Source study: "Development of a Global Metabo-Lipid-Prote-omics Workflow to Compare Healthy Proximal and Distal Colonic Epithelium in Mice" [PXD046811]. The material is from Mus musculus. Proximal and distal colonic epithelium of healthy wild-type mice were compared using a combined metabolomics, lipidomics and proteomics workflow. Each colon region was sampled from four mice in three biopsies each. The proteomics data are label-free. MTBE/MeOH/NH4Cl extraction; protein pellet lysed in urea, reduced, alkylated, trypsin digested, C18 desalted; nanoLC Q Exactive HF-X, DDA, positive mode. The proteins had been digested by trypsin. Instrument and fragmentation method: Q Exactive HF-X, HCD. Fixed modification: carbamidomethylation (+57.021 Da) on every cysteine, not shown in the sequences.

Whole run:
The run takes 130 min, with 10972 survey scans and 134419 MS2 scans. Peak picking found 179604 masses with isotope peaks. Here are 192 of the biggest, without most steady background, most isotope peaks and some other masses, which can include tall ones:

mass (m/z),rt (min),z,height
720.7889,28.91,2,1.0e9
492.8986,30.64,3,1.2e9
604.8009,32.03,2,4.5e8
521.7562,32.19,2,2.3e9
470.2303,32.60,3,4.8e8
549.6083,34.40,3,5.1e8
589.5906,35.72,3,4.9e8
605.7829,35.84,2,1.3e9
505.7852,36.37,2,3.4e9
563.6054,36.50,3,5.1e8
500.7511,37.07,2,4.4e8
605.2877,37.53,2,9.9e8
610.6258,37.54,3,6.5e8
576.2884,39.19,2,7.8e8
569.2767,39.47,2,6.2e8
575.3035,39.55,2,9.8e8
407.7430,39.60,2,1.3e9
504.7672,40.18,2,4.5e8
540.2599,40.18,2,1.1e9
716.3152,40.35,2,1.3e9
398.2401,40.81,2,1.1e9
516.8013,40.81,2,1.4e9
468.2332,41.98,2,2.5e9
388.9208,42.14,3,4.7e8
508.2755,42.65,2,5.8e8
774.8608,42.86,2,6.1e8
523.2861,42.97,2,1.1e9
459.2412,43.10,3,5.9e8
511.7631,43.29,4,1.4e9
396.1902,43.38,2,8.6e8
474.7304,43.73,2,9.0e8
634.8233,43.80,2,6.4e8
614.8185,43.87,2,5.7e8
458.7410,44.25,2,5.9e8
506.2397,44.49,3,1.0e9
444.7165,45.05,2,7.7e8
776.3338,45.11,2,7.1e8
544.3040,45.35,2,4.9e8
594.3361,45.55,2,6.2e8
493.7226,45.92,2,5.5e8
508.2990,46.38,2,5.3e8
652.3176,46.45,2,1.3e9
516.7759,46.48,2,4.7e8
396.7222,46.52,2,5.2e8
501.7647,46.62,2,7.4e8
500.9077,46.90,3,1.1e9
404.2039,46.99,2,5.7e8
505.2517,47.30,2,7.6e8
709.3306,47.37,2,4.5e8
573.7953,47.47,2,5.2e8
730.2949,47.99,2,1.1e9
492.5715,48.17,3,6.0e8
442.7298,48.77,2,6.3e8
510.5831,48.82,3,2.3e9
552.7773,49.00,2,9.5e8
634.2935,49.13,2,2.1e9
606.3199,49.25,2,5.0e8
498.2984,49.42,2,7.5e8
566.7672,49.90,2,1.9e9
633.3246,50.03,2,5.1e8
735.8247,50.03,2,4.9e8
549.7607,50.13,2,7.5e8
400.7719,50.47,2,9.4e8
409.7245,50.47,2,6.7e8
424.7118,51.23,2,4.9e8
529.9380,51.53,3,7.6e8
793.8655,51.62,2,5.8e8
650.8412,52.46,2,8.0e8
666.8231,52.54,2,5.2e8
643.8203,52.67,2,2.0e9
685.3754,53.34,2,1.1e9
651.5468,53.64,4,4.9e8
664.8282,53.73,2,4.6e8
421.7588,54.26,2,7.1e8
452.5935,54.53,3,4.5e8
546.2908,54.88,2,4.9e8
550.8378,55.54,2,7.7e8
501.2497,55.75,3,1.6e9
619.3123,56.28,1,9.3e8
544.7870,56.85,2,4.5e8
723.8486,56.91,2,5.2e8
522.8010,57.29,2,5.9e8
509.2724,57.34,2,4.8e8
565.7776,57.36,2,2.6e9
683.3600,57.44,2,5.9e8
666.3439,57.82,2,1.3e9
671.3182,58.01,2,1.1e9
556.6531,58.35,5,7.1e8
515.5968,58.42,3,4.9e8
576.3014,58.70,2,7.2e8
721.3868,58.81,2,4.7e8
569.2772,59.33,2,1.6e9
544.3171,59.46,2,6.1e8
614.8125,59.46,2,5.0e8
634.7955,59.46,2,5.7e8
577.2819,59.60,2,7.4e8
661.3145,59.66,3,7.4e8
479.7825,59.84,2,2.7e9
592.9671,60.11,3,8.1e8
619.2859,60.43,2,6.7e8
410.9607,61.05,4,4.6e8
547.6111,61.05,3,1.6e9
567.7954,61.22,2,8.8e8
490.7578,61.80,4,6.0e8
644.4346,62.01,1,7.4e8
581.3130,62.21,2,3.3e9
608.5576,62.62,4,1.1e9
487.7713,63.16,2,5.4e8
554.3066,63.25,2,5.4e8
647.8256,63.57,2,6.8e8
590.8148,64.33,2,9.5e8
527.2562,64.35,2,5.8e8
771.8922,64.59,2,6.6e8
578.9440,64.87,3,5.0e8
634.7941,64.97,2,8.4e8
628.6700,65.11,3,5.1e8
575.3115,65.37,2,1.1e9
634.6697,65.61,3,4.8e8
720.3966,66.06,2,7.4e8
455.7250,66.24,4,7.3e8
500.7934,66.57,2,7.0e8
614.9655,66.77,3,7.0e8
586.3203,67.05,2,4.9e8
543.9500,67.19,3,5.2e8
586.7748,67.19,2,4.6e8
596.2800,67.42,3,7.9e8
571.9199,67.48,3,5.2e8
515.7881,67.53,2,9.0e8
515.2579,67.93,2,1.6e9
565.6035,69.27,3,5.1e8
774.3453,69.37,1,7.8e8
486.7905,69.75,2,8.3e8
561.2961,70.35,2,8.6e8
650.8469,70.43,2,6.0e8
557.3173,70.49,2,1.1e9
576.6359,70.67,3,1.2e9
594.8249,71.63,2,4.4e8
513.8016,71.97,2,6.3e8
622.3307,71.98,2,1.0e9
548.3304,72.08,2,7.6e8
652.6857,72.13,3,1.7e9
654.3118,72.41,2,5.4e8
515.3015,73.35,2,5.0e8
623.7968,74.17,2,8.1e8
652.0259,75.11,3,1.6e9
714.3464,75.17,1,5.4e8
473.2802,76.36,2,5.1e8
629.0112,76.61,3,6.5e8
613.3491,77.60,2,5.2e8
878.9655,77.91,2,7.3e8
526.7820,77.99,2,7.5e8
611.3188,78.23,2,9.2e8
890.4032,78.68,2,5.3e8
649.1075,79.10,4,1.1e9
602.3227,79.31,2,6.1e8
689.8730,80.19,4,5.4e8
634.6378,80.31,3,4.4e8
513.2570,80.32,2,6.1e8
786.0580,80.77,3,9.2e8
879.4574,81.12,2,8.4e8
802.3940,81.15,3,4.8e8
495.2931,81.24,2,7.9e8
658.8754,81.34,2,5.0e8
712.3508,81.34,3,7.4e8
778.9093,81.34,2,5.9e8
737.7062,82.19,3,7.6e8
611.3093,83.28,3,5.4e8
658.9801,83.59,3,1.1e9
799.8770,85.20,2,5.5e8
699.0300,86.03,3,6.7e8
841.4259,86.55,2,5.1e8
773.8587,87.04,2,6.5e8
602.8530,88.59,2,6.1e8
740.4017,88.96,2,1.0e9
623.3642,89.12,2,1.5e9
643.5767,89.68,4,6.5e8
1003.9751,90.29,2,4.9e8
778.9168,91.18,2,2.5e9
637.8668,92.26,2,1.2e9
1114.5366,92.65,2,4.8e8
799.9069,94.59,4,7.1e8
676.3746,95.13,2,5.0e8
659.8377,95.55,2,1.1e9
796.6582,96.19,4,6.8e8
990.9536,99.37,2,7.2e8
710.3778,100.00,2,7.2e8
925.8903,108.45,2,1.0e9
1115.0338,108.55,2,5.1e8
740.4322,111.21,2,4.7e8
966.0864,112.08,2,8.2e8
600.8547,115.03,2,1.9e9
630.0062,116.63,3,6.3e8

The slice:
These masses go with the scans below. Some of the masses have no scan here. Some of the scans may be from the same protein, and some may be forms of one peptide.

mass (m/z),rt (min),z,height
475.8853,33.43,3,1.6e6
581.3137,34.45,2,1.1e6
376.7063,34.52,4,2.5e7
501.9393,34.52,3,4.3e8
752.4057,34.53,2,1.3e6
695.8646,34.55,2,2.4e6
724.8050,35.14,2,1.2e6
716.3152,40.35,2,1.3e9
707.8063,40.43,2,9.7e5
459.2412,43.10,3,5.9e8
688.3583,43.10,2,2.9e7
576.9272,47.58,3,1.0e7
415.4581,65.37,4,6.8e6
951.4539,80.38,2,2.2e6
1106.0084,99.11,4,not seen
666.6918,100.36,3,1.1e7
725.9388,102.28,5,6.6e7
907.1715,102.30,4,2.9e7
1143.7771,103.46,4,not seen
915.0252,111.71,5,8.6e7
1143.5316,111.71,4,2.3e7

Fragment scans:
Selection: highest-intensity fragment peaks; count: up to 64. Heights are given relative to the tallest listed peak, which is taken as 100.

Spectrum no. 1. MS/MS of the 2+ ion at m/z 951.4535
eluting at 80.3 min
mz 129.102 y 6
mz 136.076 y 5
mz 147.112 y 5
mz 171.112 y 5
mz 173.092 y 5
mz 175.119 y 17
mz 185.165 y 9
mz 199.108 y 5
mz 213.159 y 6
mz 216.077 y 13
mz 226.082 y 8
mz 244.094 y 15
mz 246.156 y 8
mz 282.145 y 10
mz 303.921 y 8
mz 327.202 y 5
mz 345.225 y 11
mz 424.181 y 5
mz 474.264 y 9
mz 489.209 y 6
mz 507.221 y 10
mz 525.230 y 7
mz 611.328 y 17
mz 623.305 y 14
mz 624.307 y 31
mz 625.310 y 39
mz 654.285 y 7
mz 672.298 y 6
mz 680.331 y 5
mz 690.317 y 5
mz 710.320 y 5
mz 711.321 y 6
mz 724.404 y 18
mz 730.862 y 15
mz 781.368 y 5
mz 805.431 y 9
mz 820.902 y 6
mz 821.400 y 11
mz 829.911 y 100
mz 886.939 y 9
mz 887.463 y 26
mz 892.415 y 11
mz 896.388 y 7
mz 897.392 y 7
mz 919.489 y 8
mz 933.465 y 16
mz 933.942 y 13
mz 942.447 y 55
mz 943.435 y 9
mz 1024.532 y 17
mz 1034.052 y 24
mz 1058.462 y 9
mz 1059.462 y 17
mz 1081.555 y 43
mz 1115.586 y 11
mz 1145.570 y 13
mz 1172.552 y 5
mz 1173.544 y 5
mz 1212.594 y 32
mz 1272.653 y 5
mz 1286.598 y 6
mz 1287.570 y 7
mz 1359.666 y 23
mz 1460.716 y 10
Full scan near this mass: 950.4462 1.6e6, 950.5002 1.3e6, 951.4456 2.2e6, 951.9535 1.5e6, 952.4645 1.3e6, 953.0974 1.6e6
Peak annotations: y14(2+) 829.911, parent-H2O(2+) 942.447, y9 1081.555, y10 1212.594, y11 1359.666, y6 724.404, y8 1024.532, y1 175.119, y5 611.328, b2 244.094, y12(2+) 730.862, y3 345.225, y14-NH3(2+) 821.400, y12 1460.716, y15(2+) 886.939, y4 474.264, y2 246.156, b2-H2O 226.082, b5-H2O 525.230, b6-H2O 672.298, y14-H2O(2+) 820.902, internal-PT 199.108, imm Y 136.076, y11(2+) 680.331, internal-VA 171.112, b4-H2O 424.181, b6 690.317
ID: ENPTTFMGHYLHEVAR (confidence 99%)
Protein: Albumin (Alb, P07724)

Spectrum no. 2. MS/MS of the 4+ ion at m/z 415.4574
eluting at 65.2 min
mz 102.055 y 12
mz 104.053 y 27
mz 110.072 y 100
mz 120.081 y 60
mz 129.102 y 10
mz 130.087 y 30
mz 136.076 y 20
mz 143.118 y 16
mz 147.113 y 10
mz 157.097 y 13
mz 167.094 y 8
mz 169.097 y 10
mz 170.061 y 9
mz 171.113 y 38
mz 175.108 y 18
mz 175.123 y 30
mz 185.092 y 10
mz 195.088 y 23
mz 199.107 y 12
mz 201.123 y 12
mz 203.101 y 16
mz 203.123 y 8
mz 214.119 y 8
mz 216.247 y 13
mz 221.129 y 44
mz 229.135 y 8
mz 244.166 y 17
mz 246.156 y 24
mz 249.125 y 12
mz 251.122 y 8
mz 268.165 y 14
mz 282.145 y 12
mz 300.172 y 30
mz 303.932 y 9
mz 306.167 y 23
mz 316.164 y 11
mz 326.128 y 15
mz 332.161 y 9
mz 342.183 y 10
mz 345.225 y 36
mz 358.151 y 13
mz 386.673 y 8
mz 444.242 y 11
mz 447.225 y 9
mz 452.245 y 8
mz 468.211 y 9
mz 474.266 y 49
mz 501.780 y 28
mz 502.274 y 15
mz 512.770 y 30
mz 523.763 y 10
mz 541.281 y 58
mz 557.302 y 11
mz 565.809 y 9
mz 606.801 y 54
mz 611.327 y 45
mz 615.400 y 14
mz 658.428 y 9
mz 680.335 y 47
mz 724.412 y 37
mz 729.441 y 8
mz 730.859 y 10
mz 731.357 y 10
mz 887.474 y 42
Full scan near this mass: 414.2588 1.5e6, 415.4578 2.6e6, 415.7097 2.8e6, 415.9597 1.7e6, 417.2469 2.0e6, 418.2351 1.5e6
Compared with scan 1, this peptide measures about 243.09 Da lighter. Recurring here: scan 1's y2, y3, y4, y5, y6, y11(2+) and y12(2+). Moved by the same mass: that scan's b6 to 447.225 (b4 here).
Peak annotations: imm H 110.072, imm F 120.081, y9(2+) 541.281, y10(2+) 606.801, y4 474.266, y11(2+) 680.335, y5 611.327, internal-TF-CO 221.129, y7 887.474, a2 171.113, y6 724.412, y3 345.225, y8(2+) 512.770, imm M 104.053, y2 246.156, internal-GH 195.088, y5(2+) 306.167, imm Y 136.076, internal-MGH 326.128, internal-GHY 358.151, b3-H2O 282.145, imm E 102.055, b2 199.107, internal-TF 249.125, y7(2+) 444.242, y12(2+)+i 731.357, y12(2+) 730.859, y8(3+) 342.183, b8(2+) 468.211, b4 447.225, b7(2+) 386.673, internal-GH-CO 167.094
ID: PTTFMGHYLHEVAR (confidence 99%)
Protein: Albumin (Alb, P07724)

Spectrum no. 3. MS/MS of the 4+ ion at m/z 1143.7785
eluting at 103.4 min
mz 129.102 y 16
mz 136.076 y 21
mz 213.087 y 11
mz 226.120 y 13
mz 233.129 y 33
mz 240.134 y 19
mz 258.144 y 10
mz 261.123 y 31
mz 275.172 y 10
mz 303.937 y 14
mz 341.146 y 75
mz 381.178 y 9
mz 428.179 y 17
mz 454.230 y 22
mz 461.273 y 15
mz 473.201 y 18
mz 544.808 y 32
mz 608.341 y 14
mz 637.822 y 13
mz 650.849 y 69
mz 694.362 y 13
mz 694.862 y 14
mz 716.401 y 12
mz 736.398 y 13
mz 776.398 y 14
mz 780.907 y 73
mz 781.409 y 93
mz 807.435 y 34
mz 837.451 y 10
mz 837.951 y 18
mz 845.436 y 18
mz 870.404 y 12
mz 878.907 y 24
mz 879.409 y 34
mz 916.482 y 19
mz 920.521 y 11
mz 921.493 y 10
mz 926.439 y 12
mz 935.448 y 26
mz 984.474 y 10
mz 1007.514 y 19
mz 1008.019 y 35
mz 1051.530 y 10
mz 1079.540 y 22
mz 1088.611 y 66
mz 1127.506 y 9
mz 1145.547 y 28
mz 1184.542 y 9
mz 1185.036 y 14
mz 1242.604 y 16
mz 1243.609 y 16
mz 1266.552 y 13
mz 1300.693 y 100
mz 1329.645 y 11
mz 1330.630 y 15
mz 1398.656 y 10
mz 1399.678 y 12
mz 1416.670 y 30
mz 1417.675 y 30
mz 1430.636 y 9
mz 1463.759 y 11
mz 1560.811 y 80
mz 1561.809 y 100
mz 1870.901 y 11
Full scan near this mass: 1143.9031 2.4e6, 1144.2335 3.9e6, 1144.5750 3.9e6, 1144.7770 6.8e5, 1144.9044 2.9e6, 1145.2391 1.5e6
Peak annotations: nothing assigned
ID: no reliable match

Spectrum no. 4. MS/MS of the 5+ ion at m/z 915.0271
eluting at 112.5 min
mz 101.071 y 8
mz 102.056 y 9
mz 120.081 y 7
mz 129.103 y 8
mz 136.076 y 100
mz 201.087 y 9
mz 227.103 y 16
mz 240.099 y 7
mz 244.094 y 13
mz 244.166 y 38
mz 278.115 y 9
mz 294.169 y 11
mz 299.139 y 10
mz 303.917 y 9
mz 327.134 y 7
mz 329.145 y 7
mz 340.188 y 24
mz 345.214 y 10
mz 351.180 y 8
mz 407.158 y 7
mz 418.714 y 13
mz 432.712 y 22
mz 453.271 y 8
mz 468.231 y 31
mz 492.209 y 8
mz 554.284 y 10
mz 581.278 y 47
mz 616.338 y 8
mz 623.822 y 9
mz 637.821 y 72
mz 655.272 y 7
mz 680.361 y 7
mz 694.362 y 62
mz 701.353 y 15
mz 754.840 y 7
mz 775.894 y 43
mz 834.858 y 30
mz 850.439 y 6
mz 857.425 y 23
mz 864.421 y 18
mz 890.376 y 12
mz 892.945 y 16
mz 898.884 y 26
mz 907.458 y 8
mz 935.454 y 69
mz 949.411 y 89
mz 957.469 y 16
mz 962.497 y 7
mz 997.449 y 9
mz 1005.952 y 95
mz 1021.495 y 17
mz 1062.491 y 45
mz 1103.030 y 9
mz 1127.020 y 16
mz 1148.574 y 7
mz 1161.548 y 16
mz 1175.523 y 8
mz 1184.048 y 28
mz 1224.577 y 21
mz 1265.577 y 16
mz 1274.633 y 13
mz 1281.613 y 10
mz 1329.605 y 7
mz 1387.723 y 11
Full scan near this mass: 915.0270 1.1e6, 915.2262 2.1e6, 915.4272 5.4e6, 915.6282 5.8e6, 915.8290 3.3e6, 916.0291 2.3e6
Peak annotations: imm Y 136.076, y17(2+) 1005.952, y16(2+) 949.411, b10(2+) 637.821, b7 935.454, b11(2+) 694.362, b9(2+) 581.278, y18(2+) 1062.491, b12(2+) 775.894, y2 244.166, b7(2+) 468.231, y14(2+) 834.858, y20(2+) 1184.048, y15(2+) 898.884, internal-PEL 340.188, b13(2+) 857.425, b6(2+) 432.712, b19(2+) 1224.577, b6 864.421, b16(2+) 1021.495, b15(2+) 957.469, b14(2+) 892.945, y21(2+) 1265.577, b9 1161.548, y19(2+) 1127.020, internal-PE 227.103, b5 701.353, internal-NE 244.094, b10 1274.633, y15-NH3(2+) 890.376, b11 1387.723, b2 294.169, y3 345.214, b4 554.284, internal-YY-CO 299.139, internal-AE 201.087, imm E 102.056, b17(2+) 1103.030, y17-NH3(2+) 997.449, internal-YN 278.115, internal-YAEQ 492.209, b5(2+) 351.180, internal-PELL 453.271, y20-NH3(2+) 1175.523, internal-PELLY 616.338, imm Q 101.071, y1-H2O 129.103, a7 907.458, imm F 120.081, internal-YNE 407.158, y10 1148.574, internal-AEQ 329.145, y22(2+) 1329.605, internal-YY 327.134, y13(2+) 754.840, y8 962.497
ID: RHPYFYAPELLYYAEQYNEILTQCCAEADKESCLTPK (confidence 99%)
Protein: Albumin (Alb, P07724)

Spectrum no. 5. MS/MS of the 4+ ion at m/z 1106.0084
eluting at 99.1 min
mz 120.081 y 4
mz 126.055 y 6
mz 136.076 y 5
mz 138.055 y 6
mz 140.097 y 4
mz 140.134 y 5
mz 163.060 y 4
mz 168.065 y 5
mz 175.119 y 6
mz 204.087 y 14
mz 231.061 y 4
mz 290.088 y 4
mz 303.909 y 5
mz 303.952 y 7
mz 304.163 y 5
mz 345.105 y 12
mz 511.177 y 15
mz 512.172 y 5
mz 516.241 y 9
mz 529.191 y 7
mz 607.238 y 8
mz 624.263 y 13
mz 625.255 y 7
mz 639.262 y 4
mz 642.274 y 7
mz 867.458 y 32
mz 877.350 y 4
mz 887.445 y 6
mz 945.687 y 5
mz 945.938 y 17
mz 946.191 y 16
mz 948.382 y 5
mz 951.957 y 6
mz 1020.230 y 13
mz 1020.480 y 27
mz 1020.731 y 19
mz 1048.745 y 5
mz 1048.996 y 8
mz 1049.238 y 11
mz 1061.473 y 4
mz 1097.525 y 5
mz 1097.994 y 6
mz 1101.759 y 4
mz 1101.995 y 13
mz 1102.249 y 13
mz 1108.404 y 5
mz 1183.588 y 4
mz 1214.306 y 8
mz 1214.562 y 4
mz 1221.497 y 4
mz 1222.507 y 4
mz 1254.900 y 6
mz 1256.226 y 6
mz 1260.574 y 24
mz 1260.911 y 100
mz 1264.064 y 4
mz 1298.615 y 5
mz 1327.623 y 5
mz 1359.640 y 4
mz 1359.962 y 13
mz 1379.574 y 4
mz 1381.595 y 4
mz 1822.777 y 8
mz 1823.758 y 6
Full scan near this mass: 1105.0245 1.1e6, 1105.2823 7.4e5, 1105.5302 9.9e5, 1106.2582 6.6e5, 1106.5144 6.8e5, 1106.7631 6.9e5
Peak annotations: b22(2+) 1260.574, b5-H2O 511.177, b6-H2O 624.263, b3 345.105, b5 529.191, b6 642.274, y1 175.119, imm Y 136.076, imm F 120.081, parent-NH3(4+) 1101.759, b2 231.061
ID: DDNPSLPPFERPEAEAMCTSFKENPTTFMGHYLHEVAR (confidence 60%)
Protein: Albumin (Alb, P07724), if the peptide is right

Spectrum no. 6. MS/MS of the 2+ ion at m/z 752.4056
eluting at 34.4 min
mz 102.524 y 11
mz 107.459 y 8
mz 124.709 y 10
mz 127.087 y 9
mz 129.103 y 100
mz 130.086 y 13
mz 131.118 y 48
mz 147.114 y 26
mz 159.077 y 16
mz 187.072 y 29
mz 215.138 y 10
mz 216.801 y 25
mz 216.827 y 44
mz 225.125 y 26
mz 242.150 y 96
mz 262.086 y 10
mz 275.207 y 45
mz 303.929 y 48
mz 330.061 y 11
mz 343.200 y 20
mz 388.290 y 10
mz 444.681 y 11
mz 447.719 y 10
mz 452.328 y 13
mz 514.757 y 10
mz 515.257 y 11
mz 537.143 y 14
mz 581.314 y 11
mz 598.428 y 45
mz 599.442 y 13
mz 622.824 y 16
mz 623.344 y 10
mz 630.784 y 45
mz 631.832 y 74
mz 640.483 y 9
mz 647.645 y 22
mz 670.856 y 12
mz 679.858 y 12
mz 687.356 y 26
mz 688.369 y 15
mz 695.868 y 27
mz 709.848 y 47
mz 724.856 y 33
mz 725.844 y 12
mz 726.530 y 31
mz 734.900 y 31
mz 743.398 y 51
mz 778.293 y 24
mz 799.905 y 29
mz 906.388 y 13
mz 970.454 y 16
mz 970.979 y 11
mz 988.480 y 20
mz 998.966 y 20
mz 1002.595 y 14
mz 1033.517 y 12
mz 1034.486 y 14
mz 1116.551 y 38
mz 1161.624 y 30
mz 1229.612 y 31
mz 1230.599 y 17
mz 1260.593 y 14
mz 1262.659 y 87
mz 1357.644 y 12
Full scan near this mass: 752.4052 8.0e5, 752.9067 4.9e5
Peak annotations: y1-H2O 129.103, b2 242.150, y10 1262.659, y10(2+) 631.832, parent-H2O(2+) 743.398, y2 275.207, y5 598.428, y6 726.530, b10 1229.612, y9 1161.624, y11(2+) 695.868, y1 147.114, y11-NH3(2+) 687.356, b2-NH3 225.125, b6 778.293, b3 343.200, internal-TCCD 537.143, y1-NH3 130.086, internal-KPLL 452.328, b7 906.388, y9(2+) 581.314, y3 388.290, internal-TC 262.086
ID: LQTCCDKPLLKK (confidence 99%)
Protein: Albumin (Alb, P07724)

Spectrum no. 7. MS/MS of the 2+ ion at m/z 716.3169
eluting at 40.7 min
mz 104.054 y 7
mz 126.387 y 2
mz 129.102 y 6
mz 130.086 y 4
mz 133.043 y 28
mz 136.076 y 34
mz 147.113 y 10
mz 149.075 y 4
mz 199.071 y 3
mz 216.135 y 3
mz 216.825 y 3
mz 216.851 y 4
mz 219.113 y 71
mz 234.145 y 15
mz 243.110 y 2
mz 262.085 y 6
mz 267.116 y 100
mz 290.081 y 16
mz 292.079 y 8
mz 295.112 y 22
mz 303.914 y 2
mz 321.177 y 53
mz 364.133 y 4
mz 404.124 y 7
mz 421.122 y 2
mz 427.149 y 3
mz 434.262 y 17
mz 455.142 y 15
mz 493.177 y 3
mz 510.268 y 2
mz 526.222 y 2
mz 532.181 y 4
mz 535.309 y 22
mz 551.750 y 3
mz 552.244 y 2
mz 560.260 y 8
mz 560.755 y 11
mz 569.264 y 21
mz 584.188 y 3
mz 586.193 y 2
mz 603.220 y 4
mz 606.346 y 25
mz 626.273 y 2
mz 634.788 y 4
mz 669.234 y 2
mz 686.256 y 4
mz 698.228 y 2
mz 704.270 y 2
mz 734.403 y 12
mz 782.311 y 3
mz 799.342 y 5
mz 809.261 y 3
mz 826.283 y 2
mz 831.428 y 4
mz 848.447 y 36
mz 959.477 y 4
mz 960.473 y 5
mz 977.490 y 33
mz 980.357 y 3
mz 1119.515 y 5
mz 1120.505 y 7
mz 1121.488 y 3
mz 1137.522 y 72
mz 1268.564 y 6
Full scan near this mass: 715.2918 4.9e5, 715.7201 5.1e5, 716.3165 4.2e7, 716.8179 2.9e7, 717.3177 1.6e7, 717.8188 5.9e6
Peak annotations: a2 267.116, y10 1137.522, y3 321.177, y8 848.447, imm Y 136.076, y9 977.490, imm C(cam) 133.043, y6 606.346, y5 535.309, b2 295.112, y10(2+) 569.264, y4 434.262, internal-CE 290.081, y2 234.145, b3 455.142, y7 734.403, y10-NH3(2+) 560.755, y1 147.113, internal-MC 292.079, y10-H2O(2+) 560.260, y10-NH3 1120.505, internal-CEN 404.124, imm M 104.054, internal-CE-CO 262.085, y11 1268.564, y1-H2O 129.102, y9-NH3 960.473, y10-H2O 1119.515, y8-NH3 831.428, y11(2+) 634.788, y1-NH3 130.086, y9-H2O 959.477, internal-CENQ 532.181, b6-NH3 809.261, a3 427.149, b4 584.188, y2-H2O 216.135, b8-H2O 980.357, b6 826.283, internal-MCE 421.122, y11-NH3(2+) 626.273, b5 698.228, internal-NQ 243.110
ID: YMCENQATISSK (confidence 99%)
Protein: Albumin (Alb, P07724)

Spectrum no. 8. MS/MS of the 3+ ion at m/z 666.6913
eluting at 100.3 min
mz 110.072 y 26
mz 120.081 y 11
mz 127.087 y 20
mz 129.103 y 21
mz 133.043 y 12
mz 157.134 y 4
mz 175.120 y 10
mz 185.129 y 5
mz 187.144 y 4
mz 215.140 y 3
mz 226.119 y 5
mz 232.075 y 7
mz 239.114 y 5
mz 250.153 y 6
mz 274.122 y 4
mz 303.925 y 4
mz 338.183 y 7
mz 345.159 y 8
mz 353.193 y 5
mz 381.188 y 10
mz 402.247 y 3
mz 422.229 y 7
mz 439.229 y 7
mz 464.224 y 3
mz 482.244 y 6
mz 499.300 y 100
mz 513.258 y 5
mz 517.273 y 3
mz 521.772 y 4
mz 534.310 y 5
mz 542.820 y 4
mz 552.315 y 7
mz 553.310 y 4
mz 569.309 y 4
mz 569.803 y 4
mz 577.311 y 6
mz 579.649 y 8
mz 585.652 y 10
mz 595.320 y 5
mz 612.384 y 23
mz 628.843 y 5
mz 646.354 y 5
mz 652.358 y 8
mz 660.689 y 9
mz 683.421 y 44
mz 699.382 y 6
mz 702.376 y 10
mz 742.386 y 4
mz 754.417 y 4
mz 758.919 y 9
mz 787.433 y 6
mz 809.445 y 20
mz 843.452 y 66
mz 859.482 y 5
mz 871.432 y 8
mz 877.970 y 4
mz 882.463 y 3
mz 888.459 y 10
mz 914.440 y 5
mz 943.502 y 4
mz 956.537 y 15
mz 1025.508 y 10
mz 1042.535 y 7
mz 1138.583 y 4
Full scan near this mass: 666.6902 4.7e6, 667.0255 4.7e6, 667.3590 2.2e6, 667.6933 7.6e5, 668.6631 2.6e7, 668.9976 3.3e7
Peak annotations: y4 499.300, y7 843.452, y6 683.421, imm H 110.072, y5 612.384, y14(2+) 809.445, y8 956.537, imm C(cam) 133.043, imm F 120.081, y12(2+) 702.376, y15(3+) 585.652, y1 175.120, b9-NH3 1025.508, b3 381.188, parent-H2O(3+) 660.689, y13(2+) 758.919, internal-LCA 345.159, internal-CA 232.075, b9 1042.535, y7(2+) 422.229, y4(2+) 250.153, b5-H2O 577.311, b9-NH3(2+) 513.258, y11(2+) 628.843, b8 914.440, internal-AI 185.129, y9-NH3(2+) 534.310, b5 595.320, b2-H2O 226.119, internal-HT 239.114, a3 353.193, b10-NH3 1138.583, internal-AI-CO 157.134, y15(2+) 877.970, b9(2+) 521.772, b10-H2O(2+) 569.309, y9(2+) 542.820, internal-LC 274.122, internal-TL-CO 187.144, b10-NH3(2+) 569.803, b6 742.386, internal-TL 215.140, b4-H2O 464.224, y3 402.247
ID: [+43.0058]-SLHTLFGDKLCAIPNLR (confidence 85%)
Protein: Albumin (Alb, P07724)

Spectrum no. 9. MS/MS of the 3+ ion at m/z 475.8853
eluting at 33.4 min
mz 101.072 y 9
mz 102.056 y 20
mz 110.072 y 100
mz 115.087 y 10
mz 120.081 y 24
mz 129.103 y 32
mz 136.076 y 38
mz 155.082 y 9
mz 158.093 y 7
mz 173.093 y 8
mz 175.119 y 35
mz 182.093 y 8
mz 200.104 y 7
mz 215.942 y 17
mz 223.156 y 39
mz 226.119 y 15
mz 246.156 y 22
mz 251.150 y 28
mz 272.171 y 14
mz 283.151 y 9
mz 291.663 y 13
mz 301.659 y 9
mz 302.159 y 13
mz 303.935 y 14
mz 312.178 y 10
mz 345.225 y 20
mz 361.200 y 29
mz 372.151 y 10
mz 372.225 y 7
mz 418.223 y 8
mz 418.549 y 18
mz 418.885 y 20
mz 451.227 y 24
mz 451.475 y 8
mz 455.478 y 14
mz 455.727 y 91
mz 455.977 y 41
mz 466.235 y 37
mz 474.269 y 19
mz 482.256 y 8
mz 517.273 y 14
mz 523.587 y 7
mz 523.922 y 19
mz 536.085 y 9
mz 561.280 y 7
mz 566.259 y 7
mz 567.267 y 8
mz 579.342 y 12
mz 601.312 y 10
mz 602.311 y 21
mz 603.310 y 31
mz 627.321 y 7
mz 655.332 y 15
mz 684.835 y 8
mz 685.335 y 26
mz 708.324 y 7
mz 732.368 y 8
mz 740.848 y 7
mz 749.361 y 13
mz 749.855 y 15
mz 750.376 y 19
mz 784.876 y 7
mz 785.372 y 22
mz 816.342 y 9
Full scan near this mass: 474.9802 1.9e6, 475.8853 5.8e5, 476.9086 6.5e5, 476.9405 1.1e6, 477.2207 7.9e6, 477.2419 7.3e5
Peak annotations: imm H 110.072, y1-H2O 102.056, y3 372.151, y7 816.342
ID: KAHCLSEVEHDT (confidence 35%)
Protein: Albumin (Alb, P07724), if the peptide is right

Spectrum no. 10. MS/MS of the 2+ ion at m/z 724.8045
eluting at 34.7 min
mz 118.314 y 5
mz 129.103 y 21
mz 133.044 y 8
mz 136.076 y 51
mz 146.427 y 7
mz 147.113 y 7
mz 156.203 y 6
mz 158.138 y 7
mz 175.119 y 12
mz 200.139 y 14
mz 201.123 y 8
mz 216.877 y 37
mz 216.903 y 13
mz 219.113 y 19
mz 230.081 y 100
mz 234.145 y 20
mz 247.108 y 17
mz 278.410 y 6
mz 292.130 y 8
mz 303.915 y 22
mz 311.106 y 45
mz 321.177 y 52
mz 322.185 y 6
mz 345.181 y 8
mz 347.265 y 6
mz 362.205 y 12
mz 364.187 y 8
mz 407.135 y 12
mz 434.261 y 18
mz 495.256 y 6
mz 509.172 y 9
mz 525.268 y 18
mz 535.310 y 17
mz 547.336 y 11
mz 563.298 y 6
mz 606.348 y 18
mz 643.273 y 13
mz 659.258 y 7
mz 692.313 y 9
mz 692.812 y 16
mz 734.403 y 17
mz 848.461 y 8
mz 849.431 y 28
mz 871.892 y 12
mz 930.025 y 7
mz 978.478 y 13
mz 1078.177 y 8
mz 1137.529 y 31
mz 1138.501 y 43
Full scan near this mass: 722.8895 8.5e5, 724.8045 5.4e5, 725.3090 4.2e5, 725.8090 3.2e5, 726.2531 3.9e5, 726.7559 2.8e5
Compared with scan 7, the neutral mass is about 16.98 Da heavier. The peaks in common include scan 7's y1, y2, y3, y4, y5, y6 and y7. Moved by the same mass, divided by the ion's charge: scan 7's y11(2+) to 643.273.
Peak annotations: y3 321.177, imm Y 136.076, b2 311.106, y10 1138.501, y8 849.431, y1-H2O 129.103, y2 234.145, y6 606.348, y4 434.261, b2-CH4SO 247.108, y5 535.310, y7 734.403, y9 978.478, y11(2+) 643.273, b3-CH4SO 407.135, imm C(cam) 133.044, y1 147.113
ID: YM[+15.9949]CEN[+0.9840]QATISSK (confidence 98%)
Protein: Albumin (Alb, P07724)

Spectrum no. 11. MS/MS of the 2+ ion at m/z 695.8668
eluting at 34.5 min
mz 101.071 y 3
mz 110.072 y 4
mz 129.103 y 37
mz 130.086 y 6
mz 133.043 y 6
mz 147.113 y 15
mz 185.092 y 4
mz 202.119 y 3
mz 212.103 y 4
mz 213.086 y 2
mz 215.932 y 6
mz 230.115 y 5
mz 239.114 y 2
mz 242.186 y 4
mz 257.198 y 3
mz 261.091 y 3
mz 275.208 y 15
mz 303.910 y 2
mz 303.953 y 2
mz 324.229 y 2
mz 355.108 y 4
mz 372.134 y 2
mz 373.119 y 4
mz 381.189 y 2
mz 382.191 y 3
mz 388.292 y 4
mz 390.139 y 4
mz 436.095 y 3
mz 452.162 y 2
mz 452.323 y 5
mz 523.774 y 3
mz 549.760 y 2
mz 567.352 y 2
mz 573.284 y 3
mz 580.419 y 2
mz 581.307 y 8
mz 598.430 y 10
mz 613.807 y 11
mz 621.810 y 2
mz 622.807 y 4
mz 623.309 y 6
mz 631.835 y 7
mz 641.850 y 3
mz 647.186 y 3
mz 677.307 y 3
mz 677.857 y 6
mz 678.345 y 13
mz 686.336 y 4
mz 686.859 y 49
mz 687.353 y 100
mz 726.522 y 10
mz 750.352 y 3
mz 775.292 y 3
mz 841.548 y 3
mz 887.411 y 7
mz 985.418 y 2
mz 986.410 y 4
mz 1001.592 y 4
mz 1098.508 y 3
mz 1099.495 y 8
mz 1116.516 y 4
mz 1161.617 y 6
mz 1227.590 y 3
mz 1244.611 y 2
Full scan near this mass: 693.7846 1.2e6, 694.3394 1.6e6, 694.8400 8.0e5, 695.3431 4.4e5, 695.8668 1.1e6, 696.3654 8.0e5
Compared with scan 6, this peptide measures about 113.08 Da lighter. The two peak together, so the shorter may have broken off the longer in the ion source. The peaks in common include scan 6's y1, y2, y3, y5, y6, y9, y9(2+) and y10(2+). Shifted by that mass: scan 6's b10 to 1116.516 (b9 here).
Peak annotations: parent-NH3(2+) 687.353, parent-H2O(2+) 686.859, y1-H2O 129.103, y2 275.208, y1 147.113, b10-H2O(2+) 613.807, y5 598.430, y6 726.522, y9(2+) 581.307, b9-NH3 1099.495, y10(2+) 631.835, y9 1161.617, imm C(cam) 133.043, y1-NH3 130.086, y10-NH3(2+) 623.309, b2 230.115, internal-KPLL 452.323, y8 1001.592, b10(2+) 622.807, b3 390.139, y3 388.292, b3-NH3 373.119, b2-H2O 212.103, b8-NH3 986.410, b9 1116.516, internal-LK 242.186, b5-H2O 647.186, y7 841.548, y2-H2O 257.198, a1 101.071, b10-NH3 1227.590, b6-H2O 775.292, a2 202.119, b9-H2O 1098.508, internal-CCD 436.095, b8-H2O 985.418, b10 1244.611, internal-PLL 324.229, b2-NH3 213.086, b9-H2O(2+) 549.760, b3-H2O 372.134
ID: QTCCDKPLLKK (confidence 99%)
Protein: Albumin (Alb, P07724)

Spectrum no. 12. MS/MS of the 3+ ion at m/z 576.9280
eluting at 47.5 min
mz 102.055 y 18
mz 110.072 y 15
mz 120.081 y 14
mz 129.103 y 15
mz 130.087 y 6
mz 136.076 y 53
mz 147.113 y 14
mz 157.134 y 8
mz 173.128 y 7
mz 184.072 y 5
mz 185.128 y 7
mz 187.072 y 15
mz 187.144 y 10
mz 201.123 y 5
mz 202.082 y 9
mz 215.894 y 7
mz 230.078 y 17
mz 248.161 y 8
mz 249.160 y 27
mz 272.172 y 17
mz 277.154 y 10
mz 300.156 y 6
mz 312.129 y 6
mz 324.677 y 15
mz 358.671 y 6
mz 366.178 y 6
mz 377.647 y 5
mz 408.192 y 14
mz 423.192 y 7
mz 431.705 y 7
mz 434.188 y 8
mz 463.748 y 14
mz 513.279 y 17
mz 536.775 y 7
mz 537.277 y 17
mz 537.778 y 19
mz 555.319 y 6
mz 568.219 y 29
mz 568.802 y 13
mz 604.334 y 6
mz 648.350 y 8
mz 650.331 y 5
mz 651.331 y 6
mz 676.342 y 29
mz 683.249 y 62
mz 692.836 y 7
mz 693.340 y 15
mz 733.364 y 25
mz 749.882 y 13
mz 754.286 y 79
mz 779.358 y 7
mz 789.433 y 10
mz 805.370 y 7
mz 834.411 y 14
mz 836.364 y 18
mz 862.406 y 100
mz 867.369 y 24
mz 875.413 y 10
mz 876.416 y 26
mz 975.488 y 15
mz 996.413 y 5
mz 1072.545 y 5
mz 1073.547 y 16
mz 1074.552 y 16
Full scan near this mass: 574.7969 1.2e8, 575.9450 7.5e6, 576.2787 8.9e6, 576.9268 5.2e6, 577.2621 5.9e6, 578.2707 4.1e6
Peak annotations: b7 862.406, y6 754.286, y5 683.249, imm Y 136.076, b5 676.342, y4 568.219, b6 733.364, y7 867.369, imm E 102.055, b4 513.279, internal-GE 187.072, y1-H2O 129.103, b8 975.488, a7 834.411, y3 408.192, y1 147.113, internal-LA-CO 157.134, a5 648.350, y2 248.161, y7(2+) 434.188, b7-NH3(2+) 423.192, internal-LA 185.128, b7(2+) 431.705, y1-NH3 130.087, internal-GEL 300.156, b6-NH3(2+) 358.671, y6(2+) 377.647, y8 996.413
ID: LRENYGELADCCTK (confidence 99%)
Protein: Albumin (Alb, P07724)

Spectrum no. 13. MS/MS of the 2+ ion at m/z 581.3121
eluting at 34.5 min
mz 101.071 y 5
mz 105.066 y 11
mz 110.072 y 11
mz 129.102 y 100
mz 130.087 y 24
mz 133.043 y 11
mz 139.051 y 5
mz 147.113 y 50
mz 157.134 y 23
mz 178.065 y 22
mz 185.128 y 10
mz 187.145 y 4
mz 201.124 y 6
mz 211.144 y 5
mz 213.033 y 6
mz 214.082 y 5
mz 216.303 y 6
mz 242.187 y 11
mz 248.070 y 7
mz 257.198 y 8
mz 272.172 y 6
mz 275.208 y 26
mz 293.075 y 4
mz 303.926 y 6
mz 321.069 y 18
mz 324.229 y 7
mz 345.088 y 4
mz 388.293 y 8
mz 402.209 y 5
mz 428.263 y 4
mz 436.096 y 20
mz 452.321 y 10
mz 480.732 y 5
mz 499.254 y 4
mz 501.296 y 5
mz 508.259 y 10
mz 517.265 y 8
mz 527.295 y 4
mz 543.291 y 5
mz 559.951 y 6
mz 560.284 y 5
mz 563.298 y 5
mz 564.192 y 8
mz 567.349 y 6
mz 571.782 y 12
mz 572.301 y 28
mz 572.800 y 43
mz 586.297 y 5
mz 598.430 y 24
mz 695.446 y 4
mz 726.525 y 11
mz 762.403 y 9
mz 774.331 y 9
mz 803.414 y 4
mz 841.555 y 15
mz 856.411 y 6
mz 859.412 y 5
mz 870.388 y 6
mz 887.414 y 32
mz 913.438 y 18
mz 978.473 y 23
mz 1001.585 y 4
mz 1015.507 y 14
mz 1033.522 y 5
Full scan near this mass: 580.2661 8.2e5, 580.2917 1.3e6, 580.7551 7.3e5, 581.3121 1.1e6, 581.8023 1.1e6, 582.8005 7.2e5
Compared with scan 11, the neutral mass is about 229.11 Da lighter. Recurring here: that scan's y1, y2, y3, y5, y6, y7 and y8. Moved by the same mass, divided by the ion's charge: scan 11's b9 to 887.414 (b7 here), b10 to 1015.507 (b8 here), b10(2+) to 508.259 (b8(2+) here).
Peak annotations: y1-H2O 129.102, y1 147.113, parent-NH3(2+) 572.800, b7 887.414, parent-H2O(2+) 572.301, y2 275.208, y5 598.430, y1-NH3 130.087, b3 436.096, b2 321.069, y7 841.555, b8 1015.507, y6 726.525, internal-LK 242.187, a1 133.043, b8(2+) 508.259, internal-KPLL 452.321, b6 774.331, y3 388.293, b4 564.192, y2-H2O 257.198, internal-PLL 324.229, b7-NH3 870.388, internal-PL 211.144, y8(2+) 501.296, a2 293.075, y8 1001.585, b8-H2O(2+) 499.254
ID: CCDKPLLKK (confidence 99%)
Protein: Albumin (Alb, P07724)

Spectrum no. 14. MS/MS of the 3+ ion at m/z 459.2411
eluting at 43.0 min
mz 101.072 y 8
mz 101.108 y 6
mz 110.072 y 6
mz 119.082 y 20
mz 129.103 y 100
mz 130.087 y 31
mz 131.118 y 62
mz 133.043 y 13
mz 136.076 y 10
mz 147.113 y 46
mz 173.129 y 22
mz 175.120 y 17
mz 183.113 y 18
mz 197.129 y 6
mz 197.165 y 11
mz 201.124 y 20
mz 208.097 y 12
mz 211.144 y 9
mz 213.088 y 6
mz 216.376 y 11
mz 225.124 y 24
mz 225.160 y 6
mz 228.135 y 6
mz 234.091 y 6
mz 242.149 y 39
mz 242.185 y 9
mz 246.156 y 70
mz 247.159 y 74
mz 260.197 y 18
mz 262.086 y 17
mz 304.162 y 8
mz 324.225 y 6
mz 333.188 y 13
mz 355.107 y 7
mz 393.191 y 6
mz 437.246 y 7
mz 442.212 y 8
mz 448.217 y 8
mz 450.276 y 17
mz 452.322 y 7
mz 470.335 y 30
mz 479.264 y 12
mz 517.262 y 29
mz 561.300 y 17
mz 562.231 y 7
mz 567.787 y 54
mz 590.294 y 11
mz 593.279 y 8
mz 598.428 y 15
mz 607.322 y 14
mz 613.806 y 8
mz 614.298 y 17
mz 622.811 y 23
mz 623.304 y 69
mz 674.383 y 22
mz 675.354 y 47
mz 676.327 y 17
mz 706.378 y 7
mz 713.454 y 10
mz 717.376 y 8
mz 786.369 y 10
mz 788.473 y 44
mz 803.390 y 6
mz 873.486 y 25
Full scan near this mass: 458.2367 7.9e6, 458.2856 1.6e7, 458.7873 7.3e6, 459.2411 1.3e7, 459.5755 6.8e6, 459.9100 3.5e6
Compared with scan 6, the neutral mass is about 128.10 Da lighter. Recurring here: that scan's b2 and y1. Moved by the same mass, divided by the ion's charge: that scan's y3 to 260.197 (y2 here), y5 to 470.335 (y4 here), y6 to 598.428 (y5 here), y9(2+) to 517.262 (y8(2+) here), y10(2+) to 567.787 (y9(2+) here).
Peak annotations: y1-H2O 129.103, y10-NH3(2+) 623.304, y9(2+) 567.787, y1 147.113, b2 242.149, y1-NH3 130.087, y4 470.335, y8(2+) 517.262, y7 873.486, b2-NH3 225.124, y10-H2O(2+) 622.811, y2 260.197, y5 598.428, imm C(cam) 133.043, y6 713.454, y2-H2O 242.185, imm Q 101.072, y4-H2O 452.322, y7(2+) 437.246, imm K 101.108, internal-PLL 324.225
ID: LQTCCDKPLLK (confidence 99%)
Protein: Albumin (Alb, P07724)

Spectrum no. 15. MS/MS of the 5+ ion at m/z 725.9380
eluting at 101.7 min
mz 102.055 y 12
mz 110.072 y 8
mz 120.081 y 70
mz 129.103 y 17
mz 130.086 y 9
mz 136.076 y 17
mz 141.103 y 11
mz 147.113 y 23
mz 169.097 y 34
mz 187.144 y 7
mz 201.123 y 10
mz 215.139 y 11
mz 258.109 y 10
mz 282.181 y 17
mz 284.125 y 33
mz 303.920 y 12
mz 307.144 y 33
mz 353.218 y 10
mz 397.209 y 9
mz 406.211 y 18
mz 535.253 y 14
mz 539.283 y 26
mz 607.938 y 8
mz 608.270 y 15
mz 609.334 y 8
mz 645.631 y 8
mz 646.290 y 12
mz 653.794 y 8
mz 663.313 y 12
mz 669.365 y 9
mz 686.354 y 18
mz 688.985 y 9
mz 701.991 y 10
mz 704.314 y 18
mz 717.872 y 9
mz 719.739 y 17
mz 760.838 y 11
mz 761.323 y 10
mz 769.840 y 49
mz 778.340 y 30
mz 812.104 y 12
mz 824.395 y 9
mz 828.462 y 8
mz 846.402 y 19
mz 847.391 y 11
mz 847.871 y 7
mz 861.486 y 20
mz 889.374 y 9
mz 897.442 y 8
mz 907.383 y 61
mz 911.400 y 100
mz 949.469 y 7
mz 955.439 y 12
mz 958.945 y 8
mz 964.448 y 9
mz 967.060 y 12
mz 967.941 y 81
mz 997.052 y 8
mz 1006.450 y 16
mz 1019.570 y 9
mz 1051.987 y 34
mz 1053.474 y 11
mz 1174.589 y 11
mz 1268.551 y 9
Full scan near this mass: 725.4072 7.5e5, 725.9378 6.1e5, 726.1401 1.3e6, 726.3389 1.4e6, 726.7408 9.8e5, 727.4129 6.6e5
Peak annotations: b16(2+) 911.400, b17(2+) 967.941, imm F 120.081, y7 907.383, b13(2+) 769.840, internal-PA 169.097, b19(2+) 1051.987, y2 307.144, internal-PAD 284.125, y6 778.340, internal-PAIAAD 539.283, y1 147.113, y15(2+) 846.402, y3 406.211, b12(2+) 704.314, y1-H2O 129.103, internal-LPA 282.181, y8 1006.450, b16(3+)+i 608.270, y4 535.253, y5 663.313, y5-NH3 646.290, imm E 102.055, internal-PA-CO 141.103, b13-H2O(2+) 760.838, internal-PAIA 353.218, internal-QE 258.109, internal-LS 201.123, internal-PADL 397.209, y7-H2O 889.374, y1-NH3 130.086, y10 1268.551, b16(3+) 607.938, imm H 110.072, b11(2+) 653.794, b17(3+) 645.631
ID: KAHCLSEVEHDTMPADLPAIAADFVEDQEVCK (confidence 90%)
Protein: Albumin (Alb, P07724)

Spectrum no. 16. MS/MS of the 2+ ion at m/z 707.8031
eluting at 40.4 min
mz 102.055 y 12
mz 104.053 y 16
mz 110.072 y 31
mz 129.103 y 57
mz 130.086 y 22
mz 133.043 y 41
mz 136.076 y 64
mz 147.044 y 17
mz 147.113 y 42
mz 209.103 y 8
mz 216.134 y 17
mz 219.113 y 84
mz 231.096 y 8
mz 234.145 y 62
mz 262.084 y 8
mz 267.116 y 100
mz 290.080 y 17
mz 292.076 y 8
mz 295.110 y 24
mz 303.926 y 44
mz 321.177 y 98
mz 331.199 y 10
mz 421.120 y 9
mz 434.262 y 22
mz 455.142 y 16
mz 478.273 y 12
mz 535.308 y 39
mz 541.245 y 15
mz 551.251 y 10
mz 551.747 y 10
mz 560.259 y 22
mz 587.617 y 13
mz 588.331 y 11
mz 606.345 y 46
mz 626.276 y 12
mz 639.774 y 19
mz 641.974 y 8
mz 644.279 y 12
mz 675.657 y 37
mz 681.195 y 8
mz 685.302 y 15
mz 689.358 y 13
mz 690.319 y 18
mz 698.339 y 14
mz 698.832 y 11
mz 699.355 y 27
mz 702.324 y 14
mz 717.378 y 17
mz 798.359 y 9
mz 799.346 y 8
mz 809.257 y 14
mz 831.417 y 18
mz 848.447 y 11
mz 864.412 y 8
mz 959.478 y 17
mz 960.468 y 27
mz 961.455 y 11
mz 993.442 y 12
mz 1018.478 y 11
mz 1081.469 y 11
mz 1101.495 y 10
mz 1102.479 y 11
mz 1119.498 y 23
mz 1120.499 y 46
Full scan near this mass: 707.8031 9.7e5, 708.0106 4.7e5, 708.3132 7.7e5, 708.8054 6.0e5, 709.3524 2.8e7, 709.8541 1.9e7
Peak annotations: a2 267.116, y3 321.177, imm Y 136.076, y2 234.145, y1-H2O 129.103, y6 606.345, y10 1120.499, y1 147.113, imm C(cam) 133.043, y5 535.308, y9 960.468, b2 295.110, y1-NH3 130.086, y4 434.262, y8 831.417, y2-H2O 216.134, internal-CE 290.080, y7 717.378, imm M 104.053, b3 455.142, b6 809.257, imm E 102.055, y11(2+) 626.276, y10-H2O 1102.479, y6-H2O 588.331, y10-H2O(2+) 551.747, internal-MCE 421.120, internal-MC 292.076, internal-CE-CO 262.084, b5-NH3 681.195
ID: YMCENQ[-17.0265]ATISSK (confidence 45%) / YMCEN[-17.0265]QATISSK (confidence 30%)
The site of the modification is ambiguous.
Protein: Albumin (Alb, P07724), if the peptide is right

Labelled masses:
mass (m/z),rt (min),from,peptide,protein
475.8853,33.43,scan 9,KAHCLSEVEHDT (only a guess),"Alb, if the peptide is right"
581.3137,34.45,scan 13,CCDKPLLKK,Alb
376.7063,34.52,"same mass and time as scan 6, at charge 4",LQTCCDKPLLKK,Alb
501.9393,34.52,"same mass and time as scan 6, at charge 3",LQTCCDKPLLKK,Alb
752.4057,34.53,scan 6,LQTCCDKPLLKK,Alb
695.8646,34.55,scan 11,QTCCDKPLLKK,Alb
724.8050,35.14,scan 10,YM[+15.9949]CEN[+0.9840]QATISSK,Alb
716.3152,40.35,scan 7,YMCENQATISSK,Alb
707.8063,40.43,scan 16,YMCENQ[-17.0265]ATISSK (only a guess),"Alb, if the peptide is right"
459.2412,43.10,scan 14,LQTCCDKPLLK,Alb
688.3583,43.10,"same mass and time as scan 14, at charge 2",LQTCCDKPLLK,Alb
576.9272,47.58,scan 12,LRENYGELADCCTK,Alb
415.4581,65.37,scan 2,PTTFMGHYLHEVAR,Alb
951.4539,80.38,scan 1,ENPTTFMGHYLHEVAR,Alb
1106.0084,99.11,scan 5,DDNPSLPPFERPEAEAMCTSFKENPTTFMGHYLHEVAR (uncertain),"Alb, if the peptide is right"
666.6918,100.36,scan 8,[+43.0058]-SLHTLFGDKLCAIPNLR,Alb
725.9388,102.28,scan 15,KAHCLSEVEHDTMPADLPAIAADFVEDQEVCK,Alb
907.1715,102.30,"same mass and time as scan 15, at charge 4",KAHCLSEVEHDTMPADLPAIAADFVEDQEVCK,Alb
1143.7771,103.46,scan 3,no label,-
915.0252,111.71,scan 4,RHPYFYAPELLYYAEQYNEILTQCCAEADKESCLTPK,Alb
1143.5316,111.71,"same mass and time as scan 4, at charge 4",RHPYFYAPELLYYAEQYNEILTQCCAEADKESCLTPK,Alb

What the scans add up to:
- Scans 1, 2, 4, 6, 7, 8, 10, 11, 12, 13, 14 and 15: 11 peptides of Albumin (Alb, P07724). These scans cover residues 89-117, 153-205 and 287-341 of its 608 residues. Scans 5, 9 and 16 may belong here too.